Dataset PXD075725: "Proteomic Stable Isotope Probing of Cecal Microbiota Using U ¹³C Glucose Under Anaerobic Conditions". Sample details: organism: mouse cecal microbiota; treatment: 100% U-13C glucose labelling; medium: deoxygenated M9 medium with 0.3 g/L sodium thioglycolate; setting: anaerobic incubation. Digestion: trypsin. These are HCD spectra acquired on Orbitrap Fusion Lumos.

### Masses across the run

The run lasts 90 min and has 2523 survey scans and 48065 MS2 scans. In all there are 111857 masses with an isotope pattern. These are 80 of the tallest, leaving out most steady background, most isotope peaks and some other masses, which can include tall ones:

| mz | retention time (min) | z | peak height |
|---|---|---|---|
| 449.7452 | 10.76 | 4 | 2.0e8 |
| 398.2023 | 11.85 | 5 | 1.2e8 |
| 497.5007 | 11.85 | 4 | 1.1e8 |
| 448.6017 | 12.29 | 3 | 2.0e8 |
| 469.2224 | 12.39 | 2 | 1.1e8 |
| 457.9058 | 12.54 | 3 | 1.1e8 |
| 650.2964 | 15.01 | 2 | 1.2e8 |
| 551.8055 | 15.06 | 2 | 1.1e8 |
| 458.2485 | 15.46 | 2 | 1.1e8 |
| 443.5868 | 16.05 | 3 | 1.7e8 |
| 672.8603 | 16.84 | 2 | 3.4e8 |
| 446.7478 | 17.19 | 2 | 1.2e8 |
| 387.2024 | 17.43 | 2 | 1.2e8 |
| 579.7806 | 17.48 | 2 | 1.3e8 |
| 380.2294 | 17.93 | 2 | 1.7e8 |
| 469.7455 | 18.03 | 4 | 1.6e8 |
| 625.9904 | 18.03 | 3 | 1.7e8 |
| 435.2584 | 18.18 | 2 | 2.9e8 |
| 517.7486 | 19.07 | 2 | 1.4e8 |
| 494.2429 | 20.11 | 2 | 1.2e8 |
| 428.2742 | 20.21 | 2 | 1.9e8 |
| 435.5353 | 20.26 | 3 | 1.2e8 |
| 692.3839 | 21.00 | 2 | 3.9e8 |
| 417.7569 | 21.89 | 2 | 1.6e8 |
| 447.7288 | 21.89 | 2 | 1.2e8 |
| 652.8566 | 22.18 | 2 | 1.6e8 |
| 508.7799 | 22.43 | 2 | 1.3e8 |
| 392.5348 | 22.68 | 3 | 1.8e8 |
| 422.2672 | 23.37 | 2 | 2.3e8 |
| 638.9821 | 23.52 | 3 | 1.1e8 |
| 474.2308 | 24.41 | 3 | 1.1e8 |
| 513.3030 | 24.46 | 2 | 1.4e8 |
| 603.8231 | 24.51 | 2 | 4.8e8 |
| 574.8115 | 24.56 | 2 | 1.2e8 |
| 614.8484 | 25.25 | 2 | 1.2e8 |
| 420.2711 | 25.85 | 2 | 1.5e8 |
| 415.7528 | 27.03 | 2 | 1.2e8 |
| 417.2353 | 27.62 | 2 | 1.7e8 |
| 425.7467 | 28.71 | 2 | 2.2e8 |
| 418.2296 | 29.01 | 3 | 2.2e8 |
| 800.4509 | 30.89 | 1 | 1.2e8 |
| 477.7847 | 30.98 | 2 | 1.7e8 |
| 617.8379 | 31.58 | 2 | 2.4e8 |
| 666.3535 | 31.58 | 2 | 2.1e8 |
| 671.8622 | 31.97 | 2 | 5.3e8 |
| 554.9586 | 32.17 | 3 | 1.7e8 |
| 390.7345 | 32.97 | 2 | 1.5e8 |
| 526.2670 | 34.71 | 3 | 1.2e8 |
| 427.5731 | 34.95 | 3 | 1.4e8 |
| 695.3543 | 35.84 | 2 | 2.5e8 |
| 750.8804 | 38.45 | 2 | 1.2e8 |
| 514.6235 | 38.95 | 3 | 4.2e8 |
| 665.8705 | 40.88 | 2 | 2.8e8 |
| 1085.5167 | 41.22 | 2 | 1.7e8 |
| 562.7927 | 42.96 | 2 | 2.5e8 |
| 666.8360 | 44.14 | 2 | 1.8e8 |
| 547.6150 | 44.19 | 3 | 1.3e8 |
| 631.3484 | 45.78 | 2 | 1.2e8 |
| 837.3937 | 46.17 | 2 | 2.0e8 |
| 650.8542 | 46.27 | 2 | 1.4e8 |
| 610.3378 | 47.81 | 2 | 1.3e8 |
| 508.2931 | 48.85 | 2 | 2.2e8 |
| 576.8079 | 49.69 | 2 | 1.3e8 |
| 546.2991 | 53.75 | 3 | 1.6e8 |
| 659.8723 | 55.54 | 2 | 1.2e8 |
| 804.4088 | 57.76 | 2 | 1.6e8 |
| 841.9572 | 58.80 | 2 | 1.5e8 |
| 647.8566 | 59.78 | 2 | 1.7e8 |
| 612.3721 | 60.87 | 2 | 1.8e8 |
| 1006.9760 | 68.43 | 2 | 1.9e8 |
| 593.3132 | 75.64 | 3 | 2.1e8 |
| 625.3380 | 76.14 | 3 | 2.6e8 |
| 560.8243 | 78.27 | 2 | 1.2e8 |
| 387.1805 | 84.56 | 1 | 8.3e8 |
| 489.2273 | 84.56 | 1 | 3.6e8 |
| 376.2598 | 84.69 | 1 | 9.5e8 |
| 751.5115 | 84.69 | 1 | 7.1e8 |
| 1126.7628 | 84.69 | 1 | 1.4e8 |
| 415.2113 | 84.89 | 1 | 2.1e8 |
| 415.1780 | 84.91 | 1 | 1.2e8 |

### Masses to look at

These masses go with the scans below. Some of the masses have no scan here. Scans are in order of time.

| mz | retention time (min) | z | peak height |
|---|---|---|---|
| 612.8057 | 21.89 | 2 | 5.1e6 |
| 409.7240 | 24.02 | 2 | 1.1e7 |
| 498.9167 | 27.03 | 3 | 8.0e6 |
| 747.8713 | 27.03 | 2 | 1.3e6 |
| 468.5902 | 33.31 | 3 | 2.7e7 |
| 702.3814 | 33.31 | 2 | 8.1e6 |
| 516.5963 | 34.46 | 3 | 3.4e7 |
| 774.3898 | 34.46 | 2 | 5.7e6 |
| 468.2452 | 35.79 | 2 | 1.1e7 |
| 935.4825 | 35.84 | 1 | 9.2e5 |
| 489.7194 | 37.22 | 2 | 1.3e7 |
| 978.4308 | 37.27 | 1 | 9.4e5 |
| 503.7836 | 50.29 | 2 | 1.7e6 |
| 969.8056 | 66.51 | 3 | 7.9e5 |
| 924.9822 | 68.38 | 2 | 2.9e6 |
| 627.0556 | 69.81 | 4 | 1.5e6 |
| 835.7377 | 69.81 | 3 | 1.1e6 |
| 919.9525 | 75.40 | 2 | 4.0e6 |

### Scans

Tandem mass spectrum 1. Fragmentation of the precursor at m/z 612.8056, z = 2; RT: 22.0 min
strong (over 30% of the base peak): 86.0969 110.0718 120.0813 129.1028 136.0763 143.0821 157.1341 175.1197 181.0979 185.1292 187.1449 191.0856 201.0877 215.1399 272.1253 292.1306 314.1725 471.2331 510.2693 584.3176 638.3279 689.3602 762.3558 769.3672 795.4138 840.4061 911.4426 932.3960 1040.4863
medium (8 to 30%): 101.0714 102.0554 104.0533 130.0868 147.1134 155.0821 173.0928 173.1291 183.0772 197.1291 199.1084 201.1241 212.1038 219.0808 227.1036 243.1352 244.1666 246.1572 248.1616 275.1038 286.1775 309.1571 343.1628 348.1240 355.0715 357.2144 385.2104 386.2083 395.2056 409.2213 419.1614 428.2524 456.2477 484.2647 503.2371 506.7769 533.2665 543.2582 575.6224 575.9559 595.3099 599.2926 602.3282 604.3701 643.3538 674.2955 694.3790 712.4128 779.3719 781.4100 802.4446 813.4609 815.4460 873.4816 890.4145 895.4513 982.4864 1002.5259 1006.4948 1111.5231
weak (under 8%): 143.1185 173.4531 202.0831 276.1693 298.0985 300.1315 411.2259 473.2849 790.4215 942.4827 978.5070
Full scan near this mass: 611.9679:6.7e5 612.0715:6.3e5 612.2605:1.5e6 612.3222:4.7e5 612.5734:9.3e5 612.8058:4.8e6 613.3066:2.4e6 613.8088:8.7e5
Suggested sequence: LAEAAMQTYAR (prob. 0.99)
Labelled peaks:
86.0969  imm L/I
101.0714  imm Q
102.0554  imm E
104.0533  imm M
136.0763  imm Y
157.1341  a2
175.1197  y1
185.1292  b2
246.1572  y2
272.1253  int AEA
286.1775  a3
314.1725  b3
343.1628  int AEAA
357.2144  a4
385.2104  b4
409.2213  y3
428.2524  a5
456.2477  b5
510.2693  y4
638.3279  y5
769.3672  y6
840.4061  y7
911.4426  y8
1040.4863  y9
1111.5231  y10

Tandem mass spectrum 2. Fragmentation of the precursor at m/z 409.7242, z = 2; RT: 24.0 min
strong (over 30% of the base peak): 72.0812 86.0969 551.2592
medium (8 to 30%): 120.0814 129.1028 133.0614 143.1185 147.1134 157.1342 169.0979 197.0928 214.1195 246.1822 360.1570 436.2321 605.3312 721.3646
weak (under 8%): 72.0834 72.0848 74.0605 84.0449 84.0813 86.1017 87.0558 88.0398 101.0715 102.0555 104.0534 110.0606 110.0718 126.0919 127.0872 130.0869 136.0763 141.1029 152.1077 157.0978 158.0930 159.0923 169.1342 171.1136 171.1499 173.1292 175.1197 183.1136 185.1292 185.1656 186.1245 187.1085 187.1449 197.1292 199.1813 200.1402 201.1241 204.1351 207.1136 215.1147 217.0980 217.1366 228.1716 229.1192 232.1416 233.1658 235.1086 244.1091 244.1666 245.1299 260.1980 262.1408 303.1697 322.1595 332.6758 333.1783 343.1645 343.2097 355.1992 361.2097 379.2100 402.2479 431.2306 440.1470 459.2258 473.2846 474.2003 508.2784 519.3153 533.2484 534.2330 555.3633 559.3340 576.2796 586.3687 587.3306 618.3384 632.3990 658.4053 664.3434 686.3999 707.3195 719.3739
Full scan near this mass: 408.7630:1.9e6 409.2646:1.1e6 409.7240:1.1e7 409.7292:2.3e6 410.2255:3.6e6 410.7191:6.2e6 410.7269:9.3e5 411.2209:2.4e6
Suggested sequence: VNPFDVK (prob. 0.95)
Labelled peaks:
72.0812  imm V
84.0813  imm K-NH3
87.0558  imm N
88.0398  imm D
120.0814  imm F
129.1028  y1-H2O
130.0869  y1-NH3
147.1134  y1
186.1245  a2
197.0928  b2-NH3
214.1195  b2
228.1716  y2-H2O
246.1822  y2
303.1697  y5++
360.1570  int PFD
361.2097  y3
459.2258  int PFDV
474.2003  int NPFD
508.2784  y4
605.3312  y5
719.3739  y6

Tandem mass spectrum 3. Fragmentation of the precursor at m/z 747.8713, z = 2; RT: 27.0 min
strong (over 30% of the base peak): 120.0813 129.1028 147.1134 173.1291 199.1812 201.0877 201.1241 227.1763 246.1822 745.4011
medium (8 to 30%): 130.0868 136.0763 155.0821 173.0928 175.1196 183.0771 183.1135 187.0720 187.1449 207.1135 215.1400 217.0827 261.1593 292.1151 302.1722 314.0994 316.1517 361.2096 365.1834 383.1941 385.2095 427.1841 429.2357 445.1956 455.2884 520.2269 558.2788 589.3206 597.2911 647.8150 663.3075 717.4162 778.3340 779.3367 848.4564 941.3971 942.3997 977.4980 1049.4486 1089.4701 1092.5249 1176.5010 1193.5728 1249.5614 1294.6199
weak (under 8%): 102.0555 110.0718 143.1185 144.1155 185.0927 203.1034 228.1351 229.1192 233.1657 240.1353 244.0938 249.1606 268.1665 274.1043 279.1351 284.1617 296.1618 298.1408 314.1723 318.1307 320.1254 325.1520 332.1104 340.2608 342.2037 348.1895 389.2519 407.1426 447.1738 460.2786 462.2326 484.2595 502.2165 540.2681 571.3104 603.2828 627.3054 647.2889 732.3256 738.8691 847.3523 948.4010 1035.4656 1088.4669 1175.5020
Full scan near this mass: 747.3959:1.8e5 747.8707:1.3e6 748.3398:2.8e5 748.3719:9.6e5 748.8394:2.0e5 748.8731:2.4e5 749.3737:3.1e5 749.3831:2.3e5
Suggested sequence: SLTTDEMKEVDVK (prob. 0.99)
Labelled peaks:
102.0555  imm E
129.1028  y1-H2O
130.0868  y1-NH3
147.1134  y1
173.1291  a2
183.1135  b2-H2O
201.1241  b2
246.1822  y2
284.1617  b3-H2O
302.1722  b3
314.1723  int VDV
318.1307  int TTD
361.2096  y3
385.2095  b4-H2O
447.1738  int TTDE
460.2786  y4
571.3104  y5-H2O
589.3206  y5
597.2911  y10++
647.2889  b6
647.8150  y11++
717.4162  y6
738.8691  precursor-H2O++
778.3340  b7
848.4564  y7
977.4980  y8
1035.4656  b9
1092.5249  y9
1193.5728  y10
1249.5614  b11
1294.6199  y11

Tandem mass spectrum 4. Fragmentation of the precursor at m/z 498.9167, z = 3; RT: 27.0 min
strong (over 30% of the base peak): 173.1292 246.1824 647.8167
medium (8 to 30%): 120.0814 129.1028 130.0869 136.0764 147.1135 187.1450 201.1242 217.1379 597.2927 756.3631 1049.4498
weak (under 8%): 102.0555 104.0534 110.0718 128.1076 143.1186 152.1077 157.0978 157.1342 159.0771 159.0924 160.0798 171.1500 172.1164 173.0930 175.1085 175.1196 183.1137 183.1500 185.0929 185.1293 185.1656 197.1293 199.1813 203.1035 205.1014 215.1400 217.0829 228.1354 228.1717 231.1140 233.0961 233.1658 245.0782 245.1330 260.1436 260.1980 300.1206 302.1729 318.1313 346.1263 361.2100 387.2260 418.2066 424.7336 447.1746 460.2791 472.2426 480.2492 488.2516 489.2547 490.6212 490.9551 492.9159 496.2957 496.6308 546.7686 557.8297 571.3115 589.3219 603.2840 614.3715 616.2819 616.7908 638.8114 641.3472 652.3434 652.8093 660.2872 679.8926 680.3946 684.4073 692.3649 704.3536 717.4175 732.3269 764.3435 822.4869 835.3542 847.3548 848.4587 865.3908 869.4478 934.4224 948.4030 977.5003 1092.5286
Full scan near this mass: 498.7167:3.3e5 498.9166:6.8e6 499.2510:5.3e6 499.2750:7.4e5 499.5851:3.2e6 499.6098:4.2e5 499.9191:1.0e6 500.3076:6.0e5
Same neutral mass as scan 3, at another charge and at about the same time. Shared peaks include scan 3's y4, y5, y6, y7, y8, y9, y10++ and y11++.
Suggested sequence: SLTTDEMKEVDVK (prob. 0.99)
Labelled peaks:
102.0555  imm E
104.0534  imm M
129.1028  y1-H2O
130.0869  y1-NH3
147.1135  y1
173.1292  a2
175.1085  int TT-CO
183.1137  b2-H2O
185.0929  int TT-H2O
187.1450  int LT-CO
197.1293  int LT-H2O
201.1242  b2
203.1035  int TT
215.1400  int LT
217.0829  int TD
228.1717  y2-H2O
245.0782  int DE
246.1824  y2
260.1436  int MK
300.1206  int TTD-H2O
302.1729  b3
318.1313  int TTD
346.1263  int TDE
361.2100  y3
424.7336  y7++
447.1746  int TTDE
460.2791  y4
472.2426  int KEVD
480.2492  y8-H2O++
489.2547  y8++
492.9159  precursor-H2O+++
546.7686  y9++
571.3115  y5-H2O
589.3219  y5
597.2927  y10++
616.2819  b11-H2O++
638.8114  y11-H2O++
647.8167  y11++
704.3536  y12++
717.4175  y6
848.4587  y7
977.5003  y8
1092.5286  y9

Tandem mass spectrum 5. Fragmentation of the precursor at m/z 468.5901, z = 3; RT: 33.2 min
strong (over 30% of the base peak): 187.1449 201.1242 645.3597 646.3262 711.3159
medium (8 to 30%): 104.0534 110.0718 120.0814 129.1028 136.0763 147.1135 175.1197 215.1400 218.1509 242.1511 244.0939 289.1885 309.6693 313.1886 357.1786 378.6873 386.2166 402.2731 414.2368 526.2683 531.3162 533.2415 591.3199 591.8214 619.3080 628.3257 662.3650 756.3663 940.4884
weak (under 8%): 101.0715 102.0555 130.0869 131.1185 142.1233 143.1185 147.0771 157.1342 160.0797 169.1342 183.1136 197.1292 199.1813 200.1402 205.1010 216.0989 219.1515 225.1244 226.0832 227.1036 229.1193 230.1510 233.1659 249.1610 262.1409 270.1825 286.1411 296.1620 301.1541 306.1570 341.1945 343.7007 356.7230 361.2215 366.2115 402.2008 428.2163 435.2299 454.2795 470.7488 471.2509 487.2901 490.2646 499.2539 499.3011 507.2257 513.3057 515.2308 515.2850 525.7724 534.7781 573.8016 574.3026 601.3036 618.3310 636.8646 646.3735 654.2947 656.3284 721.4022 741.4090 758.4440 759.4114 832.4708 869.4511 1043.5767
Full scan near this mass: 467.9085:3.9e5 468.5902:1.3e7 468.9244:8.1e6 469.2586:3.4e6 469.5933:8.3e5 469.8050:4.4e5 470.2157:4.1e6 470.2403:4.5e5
Suggested sequence: MTKGDLINEIAAK (prob. 0.99)
Labelled peaks:
102.0555  imm E
104.0534  imm M
129.1028  y1-H2O
130.0869  y1-NH3
147.1135  y1
200.1402  y2-H2O
201.1242  y2-NH3
205.1010  a2
218.1509  y2
286.1411  int GDL
289.1885  y3
301.1541  int KGD
357.1786  int INE
402.2008  int TKGD
402.2731  y4
414.2368  int KGDL
428.2163  int NEIA
513.3057  y5-H2O
515.2308  b5-H2O
531.3162  y5
533.2415  b5
618.3310  a6
636.8646  y12++
645.3597  y6
646.3262  b6
758.4440  y7
759.4114  b7
1043.5767  y10

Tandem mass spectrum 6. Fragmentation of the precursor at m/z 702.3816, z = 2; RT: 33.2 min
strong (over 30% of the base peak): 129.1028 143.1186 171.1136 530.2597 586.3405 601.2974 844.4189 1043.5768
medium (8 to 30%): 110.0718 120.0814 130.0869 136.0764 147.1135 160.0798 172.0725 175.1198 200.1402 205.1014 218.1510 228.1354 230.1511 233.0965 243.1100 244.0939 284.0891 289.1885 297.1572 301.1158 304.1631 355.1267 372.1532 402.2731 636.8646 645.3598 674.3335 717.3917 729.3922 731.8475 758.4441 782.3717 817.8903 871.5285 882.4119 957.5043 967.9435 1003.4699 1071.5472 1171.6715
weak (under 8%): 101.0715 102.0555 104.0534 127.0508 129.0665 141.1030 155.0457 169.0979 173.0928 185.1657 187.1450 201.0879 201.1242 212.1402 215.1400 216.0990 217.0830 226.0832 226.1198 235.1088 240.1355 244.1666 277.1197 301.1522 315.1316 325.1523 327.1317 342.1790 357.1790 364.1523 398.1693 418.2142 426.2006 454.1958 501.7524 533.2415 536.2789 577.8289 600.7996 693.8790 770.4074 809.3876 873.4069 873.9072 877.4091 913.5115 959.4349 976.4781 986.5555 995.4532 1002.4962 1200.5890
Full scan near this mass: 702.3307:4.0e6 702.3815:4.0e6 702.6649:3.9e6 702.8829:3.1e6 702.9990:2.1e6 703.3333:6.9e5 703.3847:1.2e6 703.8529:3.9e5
Same neutral mass as scan 5, in a different charge state and at about the same time. Recurring here: scan 5's y1, y2, y3, y4, y6, y7, y10 and y12++.
Suggested sequence: MTKGDLINEIAAK (prob. 0.99)
Labelled peaks:
102.0555  imm E
104.0534  imm M
129.1028  y1-H2O
130.0869  y1-NH3
147.1135  y1
200.1402  y2-H2O
201.1242  y2-NH3
205.1014  a2
218.1510  y2
233.0965  b2
289.1885  y3
301.1522  int KGD
357.1790  int INE
402.2731  y4
418.2142  b4
501.7524  b9++
533.2415  b5
577.8289  y11-NH3++
586.3405  y11++
636.8646  y12++
645.3598  y6
758.4441  y7
871.5285  y8
986.5555  y9
1002.4962  b9
1043.5768  y10
1171.6715  y11

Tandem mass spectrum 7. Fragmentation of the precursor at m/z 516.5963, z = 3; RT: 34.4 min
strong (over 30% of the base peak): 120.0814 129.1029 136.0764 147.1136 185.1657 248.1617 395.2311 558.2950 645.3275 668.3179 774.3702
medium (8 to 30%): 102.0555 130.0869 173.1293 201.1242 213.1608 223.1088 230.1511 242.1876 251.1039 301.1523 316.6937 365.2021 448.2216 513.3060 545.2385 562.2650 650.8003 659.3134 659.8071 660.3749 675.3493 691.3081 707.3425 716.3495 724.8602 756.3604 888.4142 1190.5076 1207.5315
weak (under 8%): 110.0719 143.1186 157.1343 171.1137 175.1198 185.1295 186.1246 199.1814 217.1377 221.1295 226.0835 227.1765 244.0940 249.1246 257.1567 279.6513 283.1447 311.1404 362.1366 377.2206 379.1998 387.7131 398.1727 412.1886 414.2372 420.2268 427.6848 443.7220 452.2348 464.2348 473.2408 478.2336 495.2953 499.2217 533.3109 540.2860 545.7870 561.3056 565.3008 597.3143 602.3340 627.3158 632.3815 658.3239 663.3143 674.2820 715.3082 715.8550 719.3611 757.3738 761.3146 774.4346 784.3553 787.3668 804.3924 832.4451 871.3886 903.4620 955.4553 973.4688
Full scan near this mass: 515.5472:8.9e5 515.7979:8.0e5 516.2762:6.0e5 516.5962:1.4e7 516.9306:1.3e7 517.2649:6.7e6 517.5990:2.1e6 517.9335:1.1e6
Suggested sequence: VLKGDFNESYFTK (prob. 0.99)
Labelled peaks:
102.0555  imm E
120.0814  imm F
129.1029  y1-H2O
130.0869  y1-NH3
136.0764  imm Y
147.1136  y1
185.1657  a2
186.1246  int KG
213.1608  b2
221.1295  int FT-CO
223.1088  int SY-CO
226.0835  int NE-H2O
230.1511  y2-H2O
242.1876  int LK
244.0940  int NE
248.1617  y2
249.1246  int FT
251.1039  int SY
257.1567  b5++
279.6513  y4++
283.1447  int YF-CO
301.1523  int KGD
311.1404  int YF
377.2206  y3-H2O
379.1998  b7-NH3++
387.7131  b7++
395.2311  y3
398.1727  int SYF
412.1886  int YFT
414.2372  int LKGD
443.7220  b8-NH3++
448.2216  int KGDF
452.2348  b8++
495.2953  b5-H2O
499.2217  int SYFT
513.3060  b5
540.2860  y4-H2O
558.2950  y4
627.3158  y5-H2O
632.3815  a6
645.3275  y5
659.3134  y11-H2O++
659.8071  y11-NH3++
660.3749  b6
668.3179  y11++
715.8550  y12-H2O++
716.3495  y12-NH3++
724.8602  y12++
756.3604  y6-H2O
774.3702  y6
871.3886  y7-NH3
888.4142  y7
903.4620  b8
973.4688  b9-NH3
1190.5076  y10-NH3
1207.5315  y10

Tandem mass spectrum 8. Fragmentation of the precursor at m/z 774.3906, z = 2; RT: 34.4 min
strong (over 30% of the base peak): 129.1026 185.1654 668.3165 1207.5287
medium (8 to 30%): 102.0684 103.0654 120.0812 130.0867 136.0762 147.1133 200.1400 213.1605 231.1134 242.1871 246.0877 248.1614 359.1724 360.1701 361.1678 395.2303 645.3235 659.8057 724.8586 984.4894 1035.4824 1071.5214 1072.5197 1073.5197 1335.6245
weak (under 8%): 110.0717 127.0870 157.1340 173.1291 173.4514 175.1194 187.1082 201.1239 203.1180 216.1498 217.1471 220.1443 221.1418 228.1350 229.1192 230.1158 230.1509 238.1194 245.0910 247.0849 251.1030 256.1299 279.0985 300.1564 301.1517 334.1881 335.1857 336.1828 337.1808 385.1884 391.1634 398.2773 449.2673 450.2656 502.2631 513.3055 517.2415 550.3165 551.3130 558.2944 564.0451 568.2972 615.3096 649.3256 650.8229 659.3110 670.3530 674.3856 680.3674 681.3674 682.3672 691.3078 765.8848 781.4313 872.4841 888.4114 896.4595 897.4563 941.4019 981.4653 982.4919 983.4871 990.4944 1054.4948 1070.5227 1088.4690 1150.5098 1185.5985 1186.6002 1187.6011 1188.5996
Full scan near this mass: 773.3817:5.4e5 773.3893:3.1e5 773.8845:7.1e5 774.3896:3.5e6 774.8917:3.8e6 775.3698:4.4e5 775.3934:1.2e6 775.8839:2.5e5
The same neutral mass as scan 7, in a different charge state and at about the same time. Shared peaks include scan 7's y2, y3, y4, y5, y7, y10, y11++ and y12++.
Suggested sequence: VLKGDFNESYFTK (prob. 0.99)
Labelled peaks:
120.0812  imm F
129.1026  y1-H2O
130.0867  y1-NH3
136.0762  imm Y
147.1133  y1
185.1654  a2
213.1605  b2
230.1509  y2-H2O
248.1614  y2
301.1517  int KGD
391.1634  int FNE
395.2303  y3
398.2773  b4
513.3055  b5
558.2944  y4
645.3235  y5
650.8229  b11++
659.3110  y11-H2O++
659.8057  y11-NH3++
668.3165  y11++
724.8586  y12++
765.8848  precursor-NH3++
888.4114  y7
990.4944  b9
1035.4824  y8
1150.5098  y9
1207.5287  y10
1335.6245  y11

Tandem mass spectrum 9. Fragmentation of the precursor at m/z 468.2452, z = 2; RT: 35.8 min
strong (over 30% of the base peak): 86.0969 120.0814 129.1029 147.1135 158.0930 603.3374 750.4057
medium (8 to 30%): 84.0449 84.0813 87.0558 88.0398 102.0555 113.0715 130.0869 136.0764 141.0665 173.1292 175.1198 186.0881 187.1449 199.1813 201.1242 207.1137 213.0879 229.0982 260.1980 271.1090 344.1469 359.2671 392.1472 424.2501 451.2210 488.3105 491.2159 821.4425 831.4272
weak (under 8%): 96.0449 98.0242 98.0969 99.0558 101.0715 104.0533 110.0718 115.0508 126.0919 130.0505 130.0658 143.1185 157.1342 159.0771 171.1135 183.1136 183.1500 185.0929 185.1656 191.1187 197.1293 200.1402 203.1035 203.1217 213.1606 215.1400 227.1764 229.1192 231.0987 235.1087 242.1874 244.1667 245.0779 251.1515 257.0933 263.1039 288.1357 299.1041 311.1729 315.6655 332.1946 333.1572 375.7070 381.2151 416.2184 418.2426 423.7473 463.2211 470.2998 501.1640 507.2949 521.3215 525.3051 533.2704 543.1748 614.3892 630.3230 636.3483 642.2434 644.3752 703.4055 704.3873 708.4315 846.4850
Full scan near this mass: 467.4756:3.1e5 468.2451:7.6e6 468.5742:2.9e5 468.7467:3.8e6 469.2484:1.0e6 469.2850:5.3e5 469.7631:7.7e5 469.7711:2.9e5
Suggested sequence: NAFDEVLK (prob. 0.99)
Labelled peaks:
84.0449  imm E-H2O
84.0813  imm K-NH3
86.0969  imm L/I
87.0558  a1
88.0398  imm D
102.0555  imm E
120.0814  imm F
129.1029  y1-H2O
130.0869  y1-NH3
147.1135  y1
158.0930  a2
185.1656  int VL-CO
186.0881  b2
201.1242  int EV-CO
213.1606  int VL
229.1192  int EV
235.1087  int FD-CO
242.1874  y2-H2O
245.0779  int DE
260.1980  y2
263.1039  int FD
333.1572  b3
344.1469  int DEV
359.2671  y3
375.7070  y6++
392.1472  int FDE
470.2998  y4-H2O
488.3105  y4
491.2159  int FDEV
603.3374  y5
750.4057  y6
821.4425  y7

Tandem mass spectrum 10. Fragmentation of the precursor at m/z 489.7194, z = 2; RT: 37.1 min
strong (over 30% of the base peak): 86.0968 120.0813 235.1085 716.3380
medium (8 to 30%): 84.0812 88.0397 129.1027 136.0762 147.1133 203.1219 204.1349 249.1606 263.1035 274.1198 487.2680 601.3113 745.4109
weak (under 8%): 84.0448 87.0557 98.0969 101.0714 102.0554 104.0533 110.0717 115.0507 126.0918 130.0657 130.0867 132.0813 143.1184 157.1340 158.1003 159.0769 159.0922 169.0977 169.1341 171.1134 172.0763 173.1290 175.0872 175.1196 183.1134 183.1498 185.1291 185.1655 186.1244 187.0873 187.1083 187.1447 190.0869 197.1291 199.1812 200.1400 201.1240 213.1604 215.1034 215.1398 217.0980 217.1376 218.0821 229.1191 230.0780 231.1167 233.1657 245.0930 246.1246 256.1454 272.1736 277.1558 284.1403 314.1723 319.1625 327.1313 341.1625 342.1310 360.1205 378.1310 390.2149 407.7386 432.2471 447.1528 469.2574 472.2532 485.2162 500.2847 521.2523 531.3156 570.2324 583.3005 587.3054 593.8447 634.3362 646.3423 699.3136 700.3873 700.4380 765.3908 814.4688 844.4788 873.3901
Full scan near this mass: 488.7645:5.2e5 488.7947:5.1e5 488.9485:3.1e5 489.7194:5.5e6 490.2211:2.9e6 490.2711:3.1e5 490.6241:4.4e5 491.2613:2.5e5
Suggested sequence: DFDNPWGK (prob. 0.99)
Labelled peaks:
84.0812  imm K-NH3
87.0557  imm N
88.0397  a1
120.0813  imm F
129.1027  y1-H2O
130.0867  y1-NH3
147.1133  y1
159.0922  imm W
186.1244  y2-H2O
187.1083  y2-NH3
204.1349  y2
230.0780  int DN
235.1085  a2
245.0930  b2-H2O
256.1454  int PW-CO
263.1035  b2
284.1403  int PW
327.1313  int DNP
341.1625  int PWG
360.1205  b3-H2O
378.1310  b3
390.2149  y3
469.2574  y4-H2O
487.2680  y4
601.3113  y5
699.3136  y6-NH3
716.3380  y6

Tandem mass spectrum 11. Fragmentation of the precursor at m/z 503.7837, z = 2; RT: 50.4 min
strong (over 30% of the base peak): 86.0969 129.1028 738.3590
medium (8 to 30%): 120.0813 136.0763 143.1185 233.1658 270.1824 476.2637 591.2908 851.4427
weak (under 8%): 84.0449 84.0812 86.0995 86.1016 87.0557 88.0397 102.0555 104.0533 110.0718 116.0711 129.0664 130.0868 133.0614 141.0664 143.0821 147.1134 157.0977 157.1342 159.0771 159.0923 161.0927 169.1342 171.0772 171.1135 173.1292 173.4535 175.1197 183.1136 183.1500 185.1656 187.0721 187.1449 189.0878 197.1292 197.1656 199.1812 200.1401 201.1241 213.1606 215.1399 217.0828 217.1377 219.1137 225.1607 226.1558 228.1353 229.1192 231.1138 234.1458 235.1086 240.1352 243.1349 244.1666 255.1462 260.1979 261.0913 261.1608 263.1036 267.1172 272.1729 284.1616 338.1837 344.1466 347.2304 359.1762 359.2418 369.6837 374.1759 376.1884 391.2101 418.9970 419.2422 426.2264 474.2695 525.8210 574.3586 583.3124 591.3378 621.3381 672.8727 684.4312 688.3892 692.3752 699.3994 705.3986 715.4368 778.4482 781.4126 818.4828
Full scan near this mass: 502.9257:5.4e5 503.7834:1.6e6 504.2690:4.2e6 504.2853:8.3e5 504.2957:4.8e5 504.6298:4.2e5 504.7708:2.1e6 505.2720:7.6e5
Suggested sequence: STLMNLLSK (prob. 0.95)
Labelled peaks:
84.0812  imm K-NH3
86.0969  imm L/I
87.0557  imm N
104.0533  imm M
129.1028  y1-H2O
130.0868  y1-NH3
147.1134  y1
161.0927  a2
171.0772  b2-H2O
189.0878  b2
234.1458  y2
284.1616  b3-H2O
347.2304  y3
359.1762  int LMN
574.3586  y5
705.3986  y6
818.4828  y7
Further peaks fit a co-eluting peptide: GVIFDGFPR, charge 2, m/z 504.27; its peaks: b2 157.0977, y1 175.1197, b3 270.1824, y2 272.1729, y3 419.2422, y4 476.2637, y5 591.2908, y6 738.3590, y7 851.4427

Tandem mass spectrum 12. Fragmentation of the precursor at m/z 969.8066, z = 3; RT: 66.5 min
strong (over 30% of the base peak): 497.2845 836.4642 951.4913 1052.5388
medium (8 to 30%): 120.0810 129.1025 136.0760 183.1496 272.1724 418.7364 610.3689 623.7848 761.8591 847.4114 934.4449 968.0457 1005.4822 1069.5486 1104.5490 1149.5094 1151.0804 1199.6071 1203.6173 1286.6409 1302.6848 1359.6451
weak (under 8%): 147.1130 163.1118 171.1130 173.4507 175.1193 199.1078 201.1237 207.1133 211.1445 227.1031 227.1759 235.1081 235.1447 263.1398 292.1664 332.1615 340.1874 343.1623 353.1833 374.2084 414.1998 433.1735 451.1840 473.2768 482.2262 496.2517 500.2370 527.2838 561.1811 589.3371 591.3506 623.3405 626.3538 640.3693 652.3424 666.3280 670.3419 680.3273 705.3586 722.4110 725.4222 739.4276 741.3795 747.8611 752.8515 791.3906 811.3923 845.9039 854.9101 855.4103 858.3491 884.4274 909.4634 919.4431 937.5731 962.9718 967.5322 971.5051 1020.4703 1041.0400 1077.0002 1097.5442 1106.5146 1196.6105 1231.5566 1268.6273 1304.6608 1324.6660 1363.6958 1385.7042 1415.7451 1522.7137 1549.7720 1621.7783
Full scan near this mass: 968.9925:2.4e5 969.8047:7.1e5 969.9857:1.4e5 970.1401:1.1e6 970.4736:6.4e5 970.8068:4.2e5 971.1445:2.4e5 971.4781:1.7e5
Suggested sequence: KYPTVSDNDEPIYVSFTDPELPQPR (prob. 0.99)
Labelled peaks:
120.0810  imm F
136.0760  imm Y
171.1130  int PT-CO
175.1193  y1
183.1496  int PI-CO
199.1078  int PT
201.1237  int TV
207.1133  int SF-CO
211.1445  int PI
227.1031  int EP
235.1081  int SF
235.1447  int YV-CO
263.1398  int YV
272.1724  y2
292.1664  b2
340.1874  int EPI
374.2084  int PIY
418.7364  y7++
451.1840  int SFTD
473.2768  int PIYV
497.2845  y4
500.2370  int PTVSD
589.3371  b5
610.3689  y5
623.7848  b11++
680.3273  b12++
752.8515  b13-H2O++
761.8591  b13++
791.3906  b7
811.3923  b14++
836.4642  y7
845.9039  b15-H2O++
854.9101  b15++
855.4103  b15++ iso1
919.4431  b16-H2O++
951.4913  y8
1020.4703  b9
1052.5388  y9
1149.5094  b10
1199.6071  y10
1268.6273  y11-H2O
1286.6409  y11
1359.6451  b12
1385.7042  y12
1522.7137  b13
1621.7783  b14

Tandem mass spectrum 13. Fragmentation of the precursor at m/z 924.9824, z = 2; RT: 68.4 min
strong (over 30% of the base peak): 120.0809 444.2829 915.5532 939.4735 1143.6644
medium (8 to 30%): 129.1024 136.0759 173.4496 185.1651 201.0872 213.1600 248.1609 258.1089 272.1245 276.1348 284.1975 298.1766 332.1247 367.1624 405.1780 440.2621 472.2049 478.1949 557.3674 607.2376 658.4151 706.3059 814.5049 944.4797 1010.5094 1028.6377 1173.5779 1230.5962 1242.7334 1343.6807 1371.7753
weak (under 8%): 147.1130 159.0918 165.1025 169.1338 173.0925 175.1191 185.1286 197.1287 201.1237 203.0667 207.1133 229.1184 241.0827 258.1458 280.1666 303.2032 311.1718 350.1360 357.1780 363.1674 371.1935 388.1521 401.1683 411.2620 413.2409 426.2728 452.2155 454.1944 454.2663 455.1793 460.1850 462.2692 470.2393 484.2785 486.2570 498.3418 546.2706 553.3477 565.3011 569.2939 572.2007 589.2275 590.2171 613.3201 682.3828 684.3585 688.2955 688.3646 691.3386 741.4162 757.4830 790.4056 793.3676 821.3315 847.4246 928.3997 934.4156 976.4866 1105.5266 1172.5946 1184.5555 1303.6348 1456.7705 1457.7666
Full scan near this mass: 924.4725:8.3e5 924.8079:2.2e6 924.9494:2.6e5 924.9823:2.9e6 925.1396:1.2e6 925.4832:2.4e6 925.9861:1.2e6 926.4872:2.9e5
Suggested sequence: DSFQEVDITGVTLPVTK (prob. 0.99)
Labelled peaks:
120.0809  imm F
129.1024  y1-H2O
147.1130  y1
169.1338  int PV-CO
197.1287  int PV
201.1237  int VT
203.0667  b2
229.1184  int EV
248.1609  y2
258.1089  int QE
258.1458  int TGV
276.1348  int FQ
280.1666  int PVT-H2O
298.1766  int PVT
332.1247  b3-H2O
350.1360  b3
357.1780  int QEV
363.1674  int SFQ
405.1780  int FQE
411.2620  int VTLP
426.2728  y4-H2O
444.2829  y4
460.1850  b4-H2O
472.2049  int QEVD
478.1949  b4
557.3674  y5
589.2275  b5-H2O
607.2376  b5
658.4151  y6
688.2955  b6-H2O
706.3059  b6
741.4162  y14-H2O++
757.4830  y7
814.5049  y8
821.3315  b7
915.5532  y9
934.4156  b8
1028.6377  y10
1143.6644  y11
1242.7334  y12
1371.7753  y13
Further peaks fit a co-eluting peptide: VIAEAEAYNGPSLIIGYAPC(cam)ELHGVK, charge 3, m/z 924.47; its peaks: b2 213.1600, b3 284.1975, y3 303.2032, b4 413.2409, y4 440.2621, b5 484.2785, y5 553.3477, b6 613.3201, b7 684.3585, b8 847.4246, y8 939.4735, y9 1010.5094, y10 1173.5779, y11 1230.5962, y12 1343.6807, y13 1456.7705

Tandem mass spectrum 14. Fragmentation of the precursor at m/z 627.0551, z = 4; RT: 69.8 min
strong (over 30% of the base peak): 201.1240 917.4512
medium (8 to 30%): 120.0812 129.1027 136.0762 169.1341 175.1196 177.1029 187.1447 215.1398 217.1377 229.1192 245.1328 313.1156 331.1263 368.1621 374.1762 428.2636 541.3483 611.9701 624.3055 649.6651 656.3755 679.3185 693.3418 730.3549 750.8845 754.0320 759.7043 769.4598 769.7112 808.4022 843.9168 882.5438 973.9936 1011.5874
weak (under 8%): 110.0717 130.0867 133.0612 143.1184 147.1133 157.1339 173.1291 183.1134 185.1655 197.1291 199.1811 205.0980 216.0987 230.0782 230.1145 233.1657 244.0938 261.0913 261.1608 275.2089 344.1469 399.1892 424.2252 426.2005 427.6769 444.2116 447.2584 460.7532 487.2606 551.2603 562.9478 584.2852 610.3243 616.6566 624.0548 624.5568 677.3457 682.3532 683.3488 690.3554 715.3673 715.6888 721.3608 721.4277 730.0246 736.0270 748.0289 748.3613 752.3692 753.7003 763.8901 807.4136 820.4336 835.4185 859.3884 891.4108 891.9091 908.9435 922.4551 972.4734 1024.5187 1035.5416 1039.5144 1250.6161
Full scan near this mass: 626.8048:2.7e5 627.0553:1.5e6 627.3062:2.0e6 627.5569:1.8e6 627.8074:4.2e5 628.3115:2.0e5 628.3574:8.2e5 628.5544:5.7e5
Suggested sequence: DLDNTIFADHISNELKQNFDR (prob. 0.99)
Labelled peaks:
110.0717  imm H
120.0812  imm F
175.1196  y1
201.1240  a2
229.1192  b2
313.1156  int DNT-H2O
331.1263  int DNT
344.1469  b3
444.2116  int LDNT
460.7532  y7++
551.2603  y4
562.9478  y14+++
611.9701  y15+++
649.6651  y16+++
679.3185  y5
682.3532  y11++
683.3488  y17+++
721.3608  y18+++
750.8845  y12++
759.7043  y19+++
807.4136  y6
808.4022  y13++
843.9168  y14++
908.9435  y15-NH3++
917.4512  y15++
973.9936  y16++
1024.5187  y17++
1250.6161  y10

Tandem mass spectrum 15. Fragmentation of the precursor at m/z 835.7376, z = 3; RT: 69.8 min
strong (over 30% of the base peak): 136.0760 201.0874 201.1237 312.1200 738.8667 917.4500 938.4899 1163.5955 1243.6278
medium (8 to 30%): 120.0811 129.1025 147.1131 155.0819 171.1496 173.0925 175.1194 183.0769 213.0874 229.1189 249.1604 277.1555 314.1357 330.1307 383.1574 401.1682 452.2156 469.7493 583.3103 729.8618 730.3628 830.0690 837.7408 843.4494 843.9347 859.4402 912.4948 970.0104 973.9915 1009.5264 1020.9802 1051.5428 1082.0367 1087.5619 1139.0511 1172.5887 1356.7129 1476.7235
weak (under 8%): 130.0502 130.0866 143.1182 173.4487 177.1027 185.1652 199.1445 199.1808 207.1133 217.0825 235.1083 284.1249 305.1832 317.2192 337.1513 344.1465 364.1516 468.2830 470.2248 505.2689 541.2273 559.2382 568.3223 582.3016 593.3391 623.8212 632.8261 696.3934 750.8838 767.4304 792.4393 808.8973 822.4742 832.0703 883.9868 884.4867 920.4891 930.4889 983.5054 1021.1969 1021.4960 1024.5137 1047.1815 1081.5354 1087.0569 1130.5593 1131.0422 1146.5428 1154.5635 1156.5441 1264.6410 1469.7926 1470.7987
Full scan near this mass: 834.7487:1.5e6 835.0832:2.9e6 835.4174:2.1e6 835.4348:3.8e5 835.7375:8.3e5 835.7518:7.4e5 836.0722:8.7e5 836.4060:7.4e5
The same neutral mass as scan 14, at another charge and at about the same time. Shared peaks include scan 14's b2, b3, y1, y12++, y15++, y16++ and y17++.
Suggested sequence: DLDNTIFADHISNELKQNFDR (prob. 0.90)
Labelled peaks:
120.0811  imm F
175.1194  y1
201.1237  a2
229.1189  b2
344.1465  b3
541.2273  b5-H2O
559.2382  b5
750.8838  y12++
830.0690  precursor-NH3+++
917.4500  y15++
920.4891  y7
973.9915  y16++
1024.5137  y17++
1081.5354  y18++
1082.0367  y18++ iso1
1139.0511  y19++

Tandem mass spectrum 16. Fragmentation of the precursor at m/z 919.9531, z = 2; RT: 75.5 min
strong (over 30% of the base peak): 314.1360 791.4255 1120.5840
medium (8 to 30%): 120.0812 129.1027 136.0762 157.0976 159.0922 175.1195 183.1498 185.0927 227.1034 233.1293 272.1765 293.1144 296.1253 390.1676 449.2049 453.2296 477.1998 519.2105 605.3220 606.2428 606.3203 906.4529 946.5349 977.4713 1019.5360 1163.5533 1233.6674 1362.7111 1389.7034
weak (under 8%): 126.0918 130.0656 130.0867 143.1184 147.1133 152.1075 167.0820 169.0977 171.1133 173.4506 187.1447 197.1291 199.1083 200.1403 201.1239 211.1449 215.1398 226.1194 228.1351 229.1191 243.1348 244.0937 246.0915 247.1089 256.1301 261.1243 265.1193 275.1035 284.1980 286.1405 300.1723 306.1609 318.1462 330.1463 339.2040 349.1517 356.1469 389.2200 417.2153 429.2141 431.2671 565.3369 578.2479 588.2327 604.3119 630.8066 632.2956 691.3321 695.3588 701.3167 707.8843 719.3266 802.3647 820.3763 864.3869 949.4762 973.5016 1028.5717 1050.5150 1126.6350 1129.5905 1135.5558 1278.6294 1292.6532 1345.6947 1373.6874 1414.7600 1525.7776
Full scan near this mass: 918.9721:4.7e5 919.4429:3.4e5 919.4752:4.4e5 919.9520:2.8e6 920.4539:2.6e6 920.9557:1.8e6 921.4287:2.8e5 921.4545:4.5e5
Suggested sequence: SPEYELTLDPQIFMR (prob. 0.99)
Labelled peaks:
120.0812  imm F
136.0762  imm Y
157.0976  a2
167.0820  b2-H2O
175.1195  y1
185.0927  b2
187.1447  int LT-CO
197.1291  int LT-H2O
199.1083  int PE-CO
201.1239  int LD-CO
215.1398  int LT
226.1194  int PQ
227.1034  int PE
229.1191  int LD
243.1348  int EL
265.1193  int EY-CO
275.1035  int EY-H2O
286.1405  a3
293.1144  int EY
296.1253  b3-H2O
306.1609  y2
314.1360  b3
339.2040  int PQI
389.2200  int QIF
390.1676  int PEY
449.2049  a4
453.2296  y3
477.1998  b4
519.2105  int PEYE
578.2479  a5
588.2327  b5-H2O
606.2428  b5
632.2956  int PEYEL
691.3321  a6
701.3167  b6-H2O
719.3266  b6
791.4255  y6
802.3647  b7-H2O
820.3763  b7
906.4529  y7
1019.5360  y8
1120.5840  y9
1233.6674  y10
1345.6947  y11-NH3
1362.7111  y11
1525.7776  y12

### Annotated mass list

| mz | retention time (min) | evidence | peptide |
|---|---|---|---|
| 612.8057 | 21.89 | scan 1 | LAEAAMQTYAR |
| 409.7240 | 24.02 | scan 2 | VNPFDVK |
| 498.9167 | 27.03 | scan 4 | SLTTDEMKEVDVK |
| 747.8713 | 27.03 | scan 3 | SLTTDEMKEVDVK |
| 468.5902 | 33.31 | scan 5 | MTKGDLINEIAAK |
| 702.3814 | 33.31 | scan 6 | MTKGDLINEIAAK |
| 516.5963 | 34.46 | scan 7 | VLKGDFNESYFTK |
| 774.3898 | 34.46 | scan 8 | VLKGDFNESYFTK |
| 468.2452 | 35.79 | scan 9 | NAFDEVLK |
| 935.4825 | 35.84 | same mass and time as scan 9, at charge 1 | NAFDEVLK |
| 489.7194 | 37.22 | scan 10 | DFDNPWGK |
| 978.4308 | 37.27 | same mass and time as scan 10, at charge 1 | DFDNPWGK |
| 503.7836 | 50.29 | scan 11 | STLMNLLSK |
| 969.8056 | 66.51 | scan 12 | KYPTVSDNDEPIYVSFTDPELPQPR |
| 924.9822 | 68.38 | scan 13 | DSFQEVDITGVTLPVTK |
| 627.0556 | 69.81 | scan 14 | DLDNTIFADHISNELKQNFDR |
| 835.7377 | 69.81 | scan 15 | DLDNTIFADHISNELKQNFDR |
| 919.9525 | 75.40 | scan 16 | SPEYELTLDPQIFMR |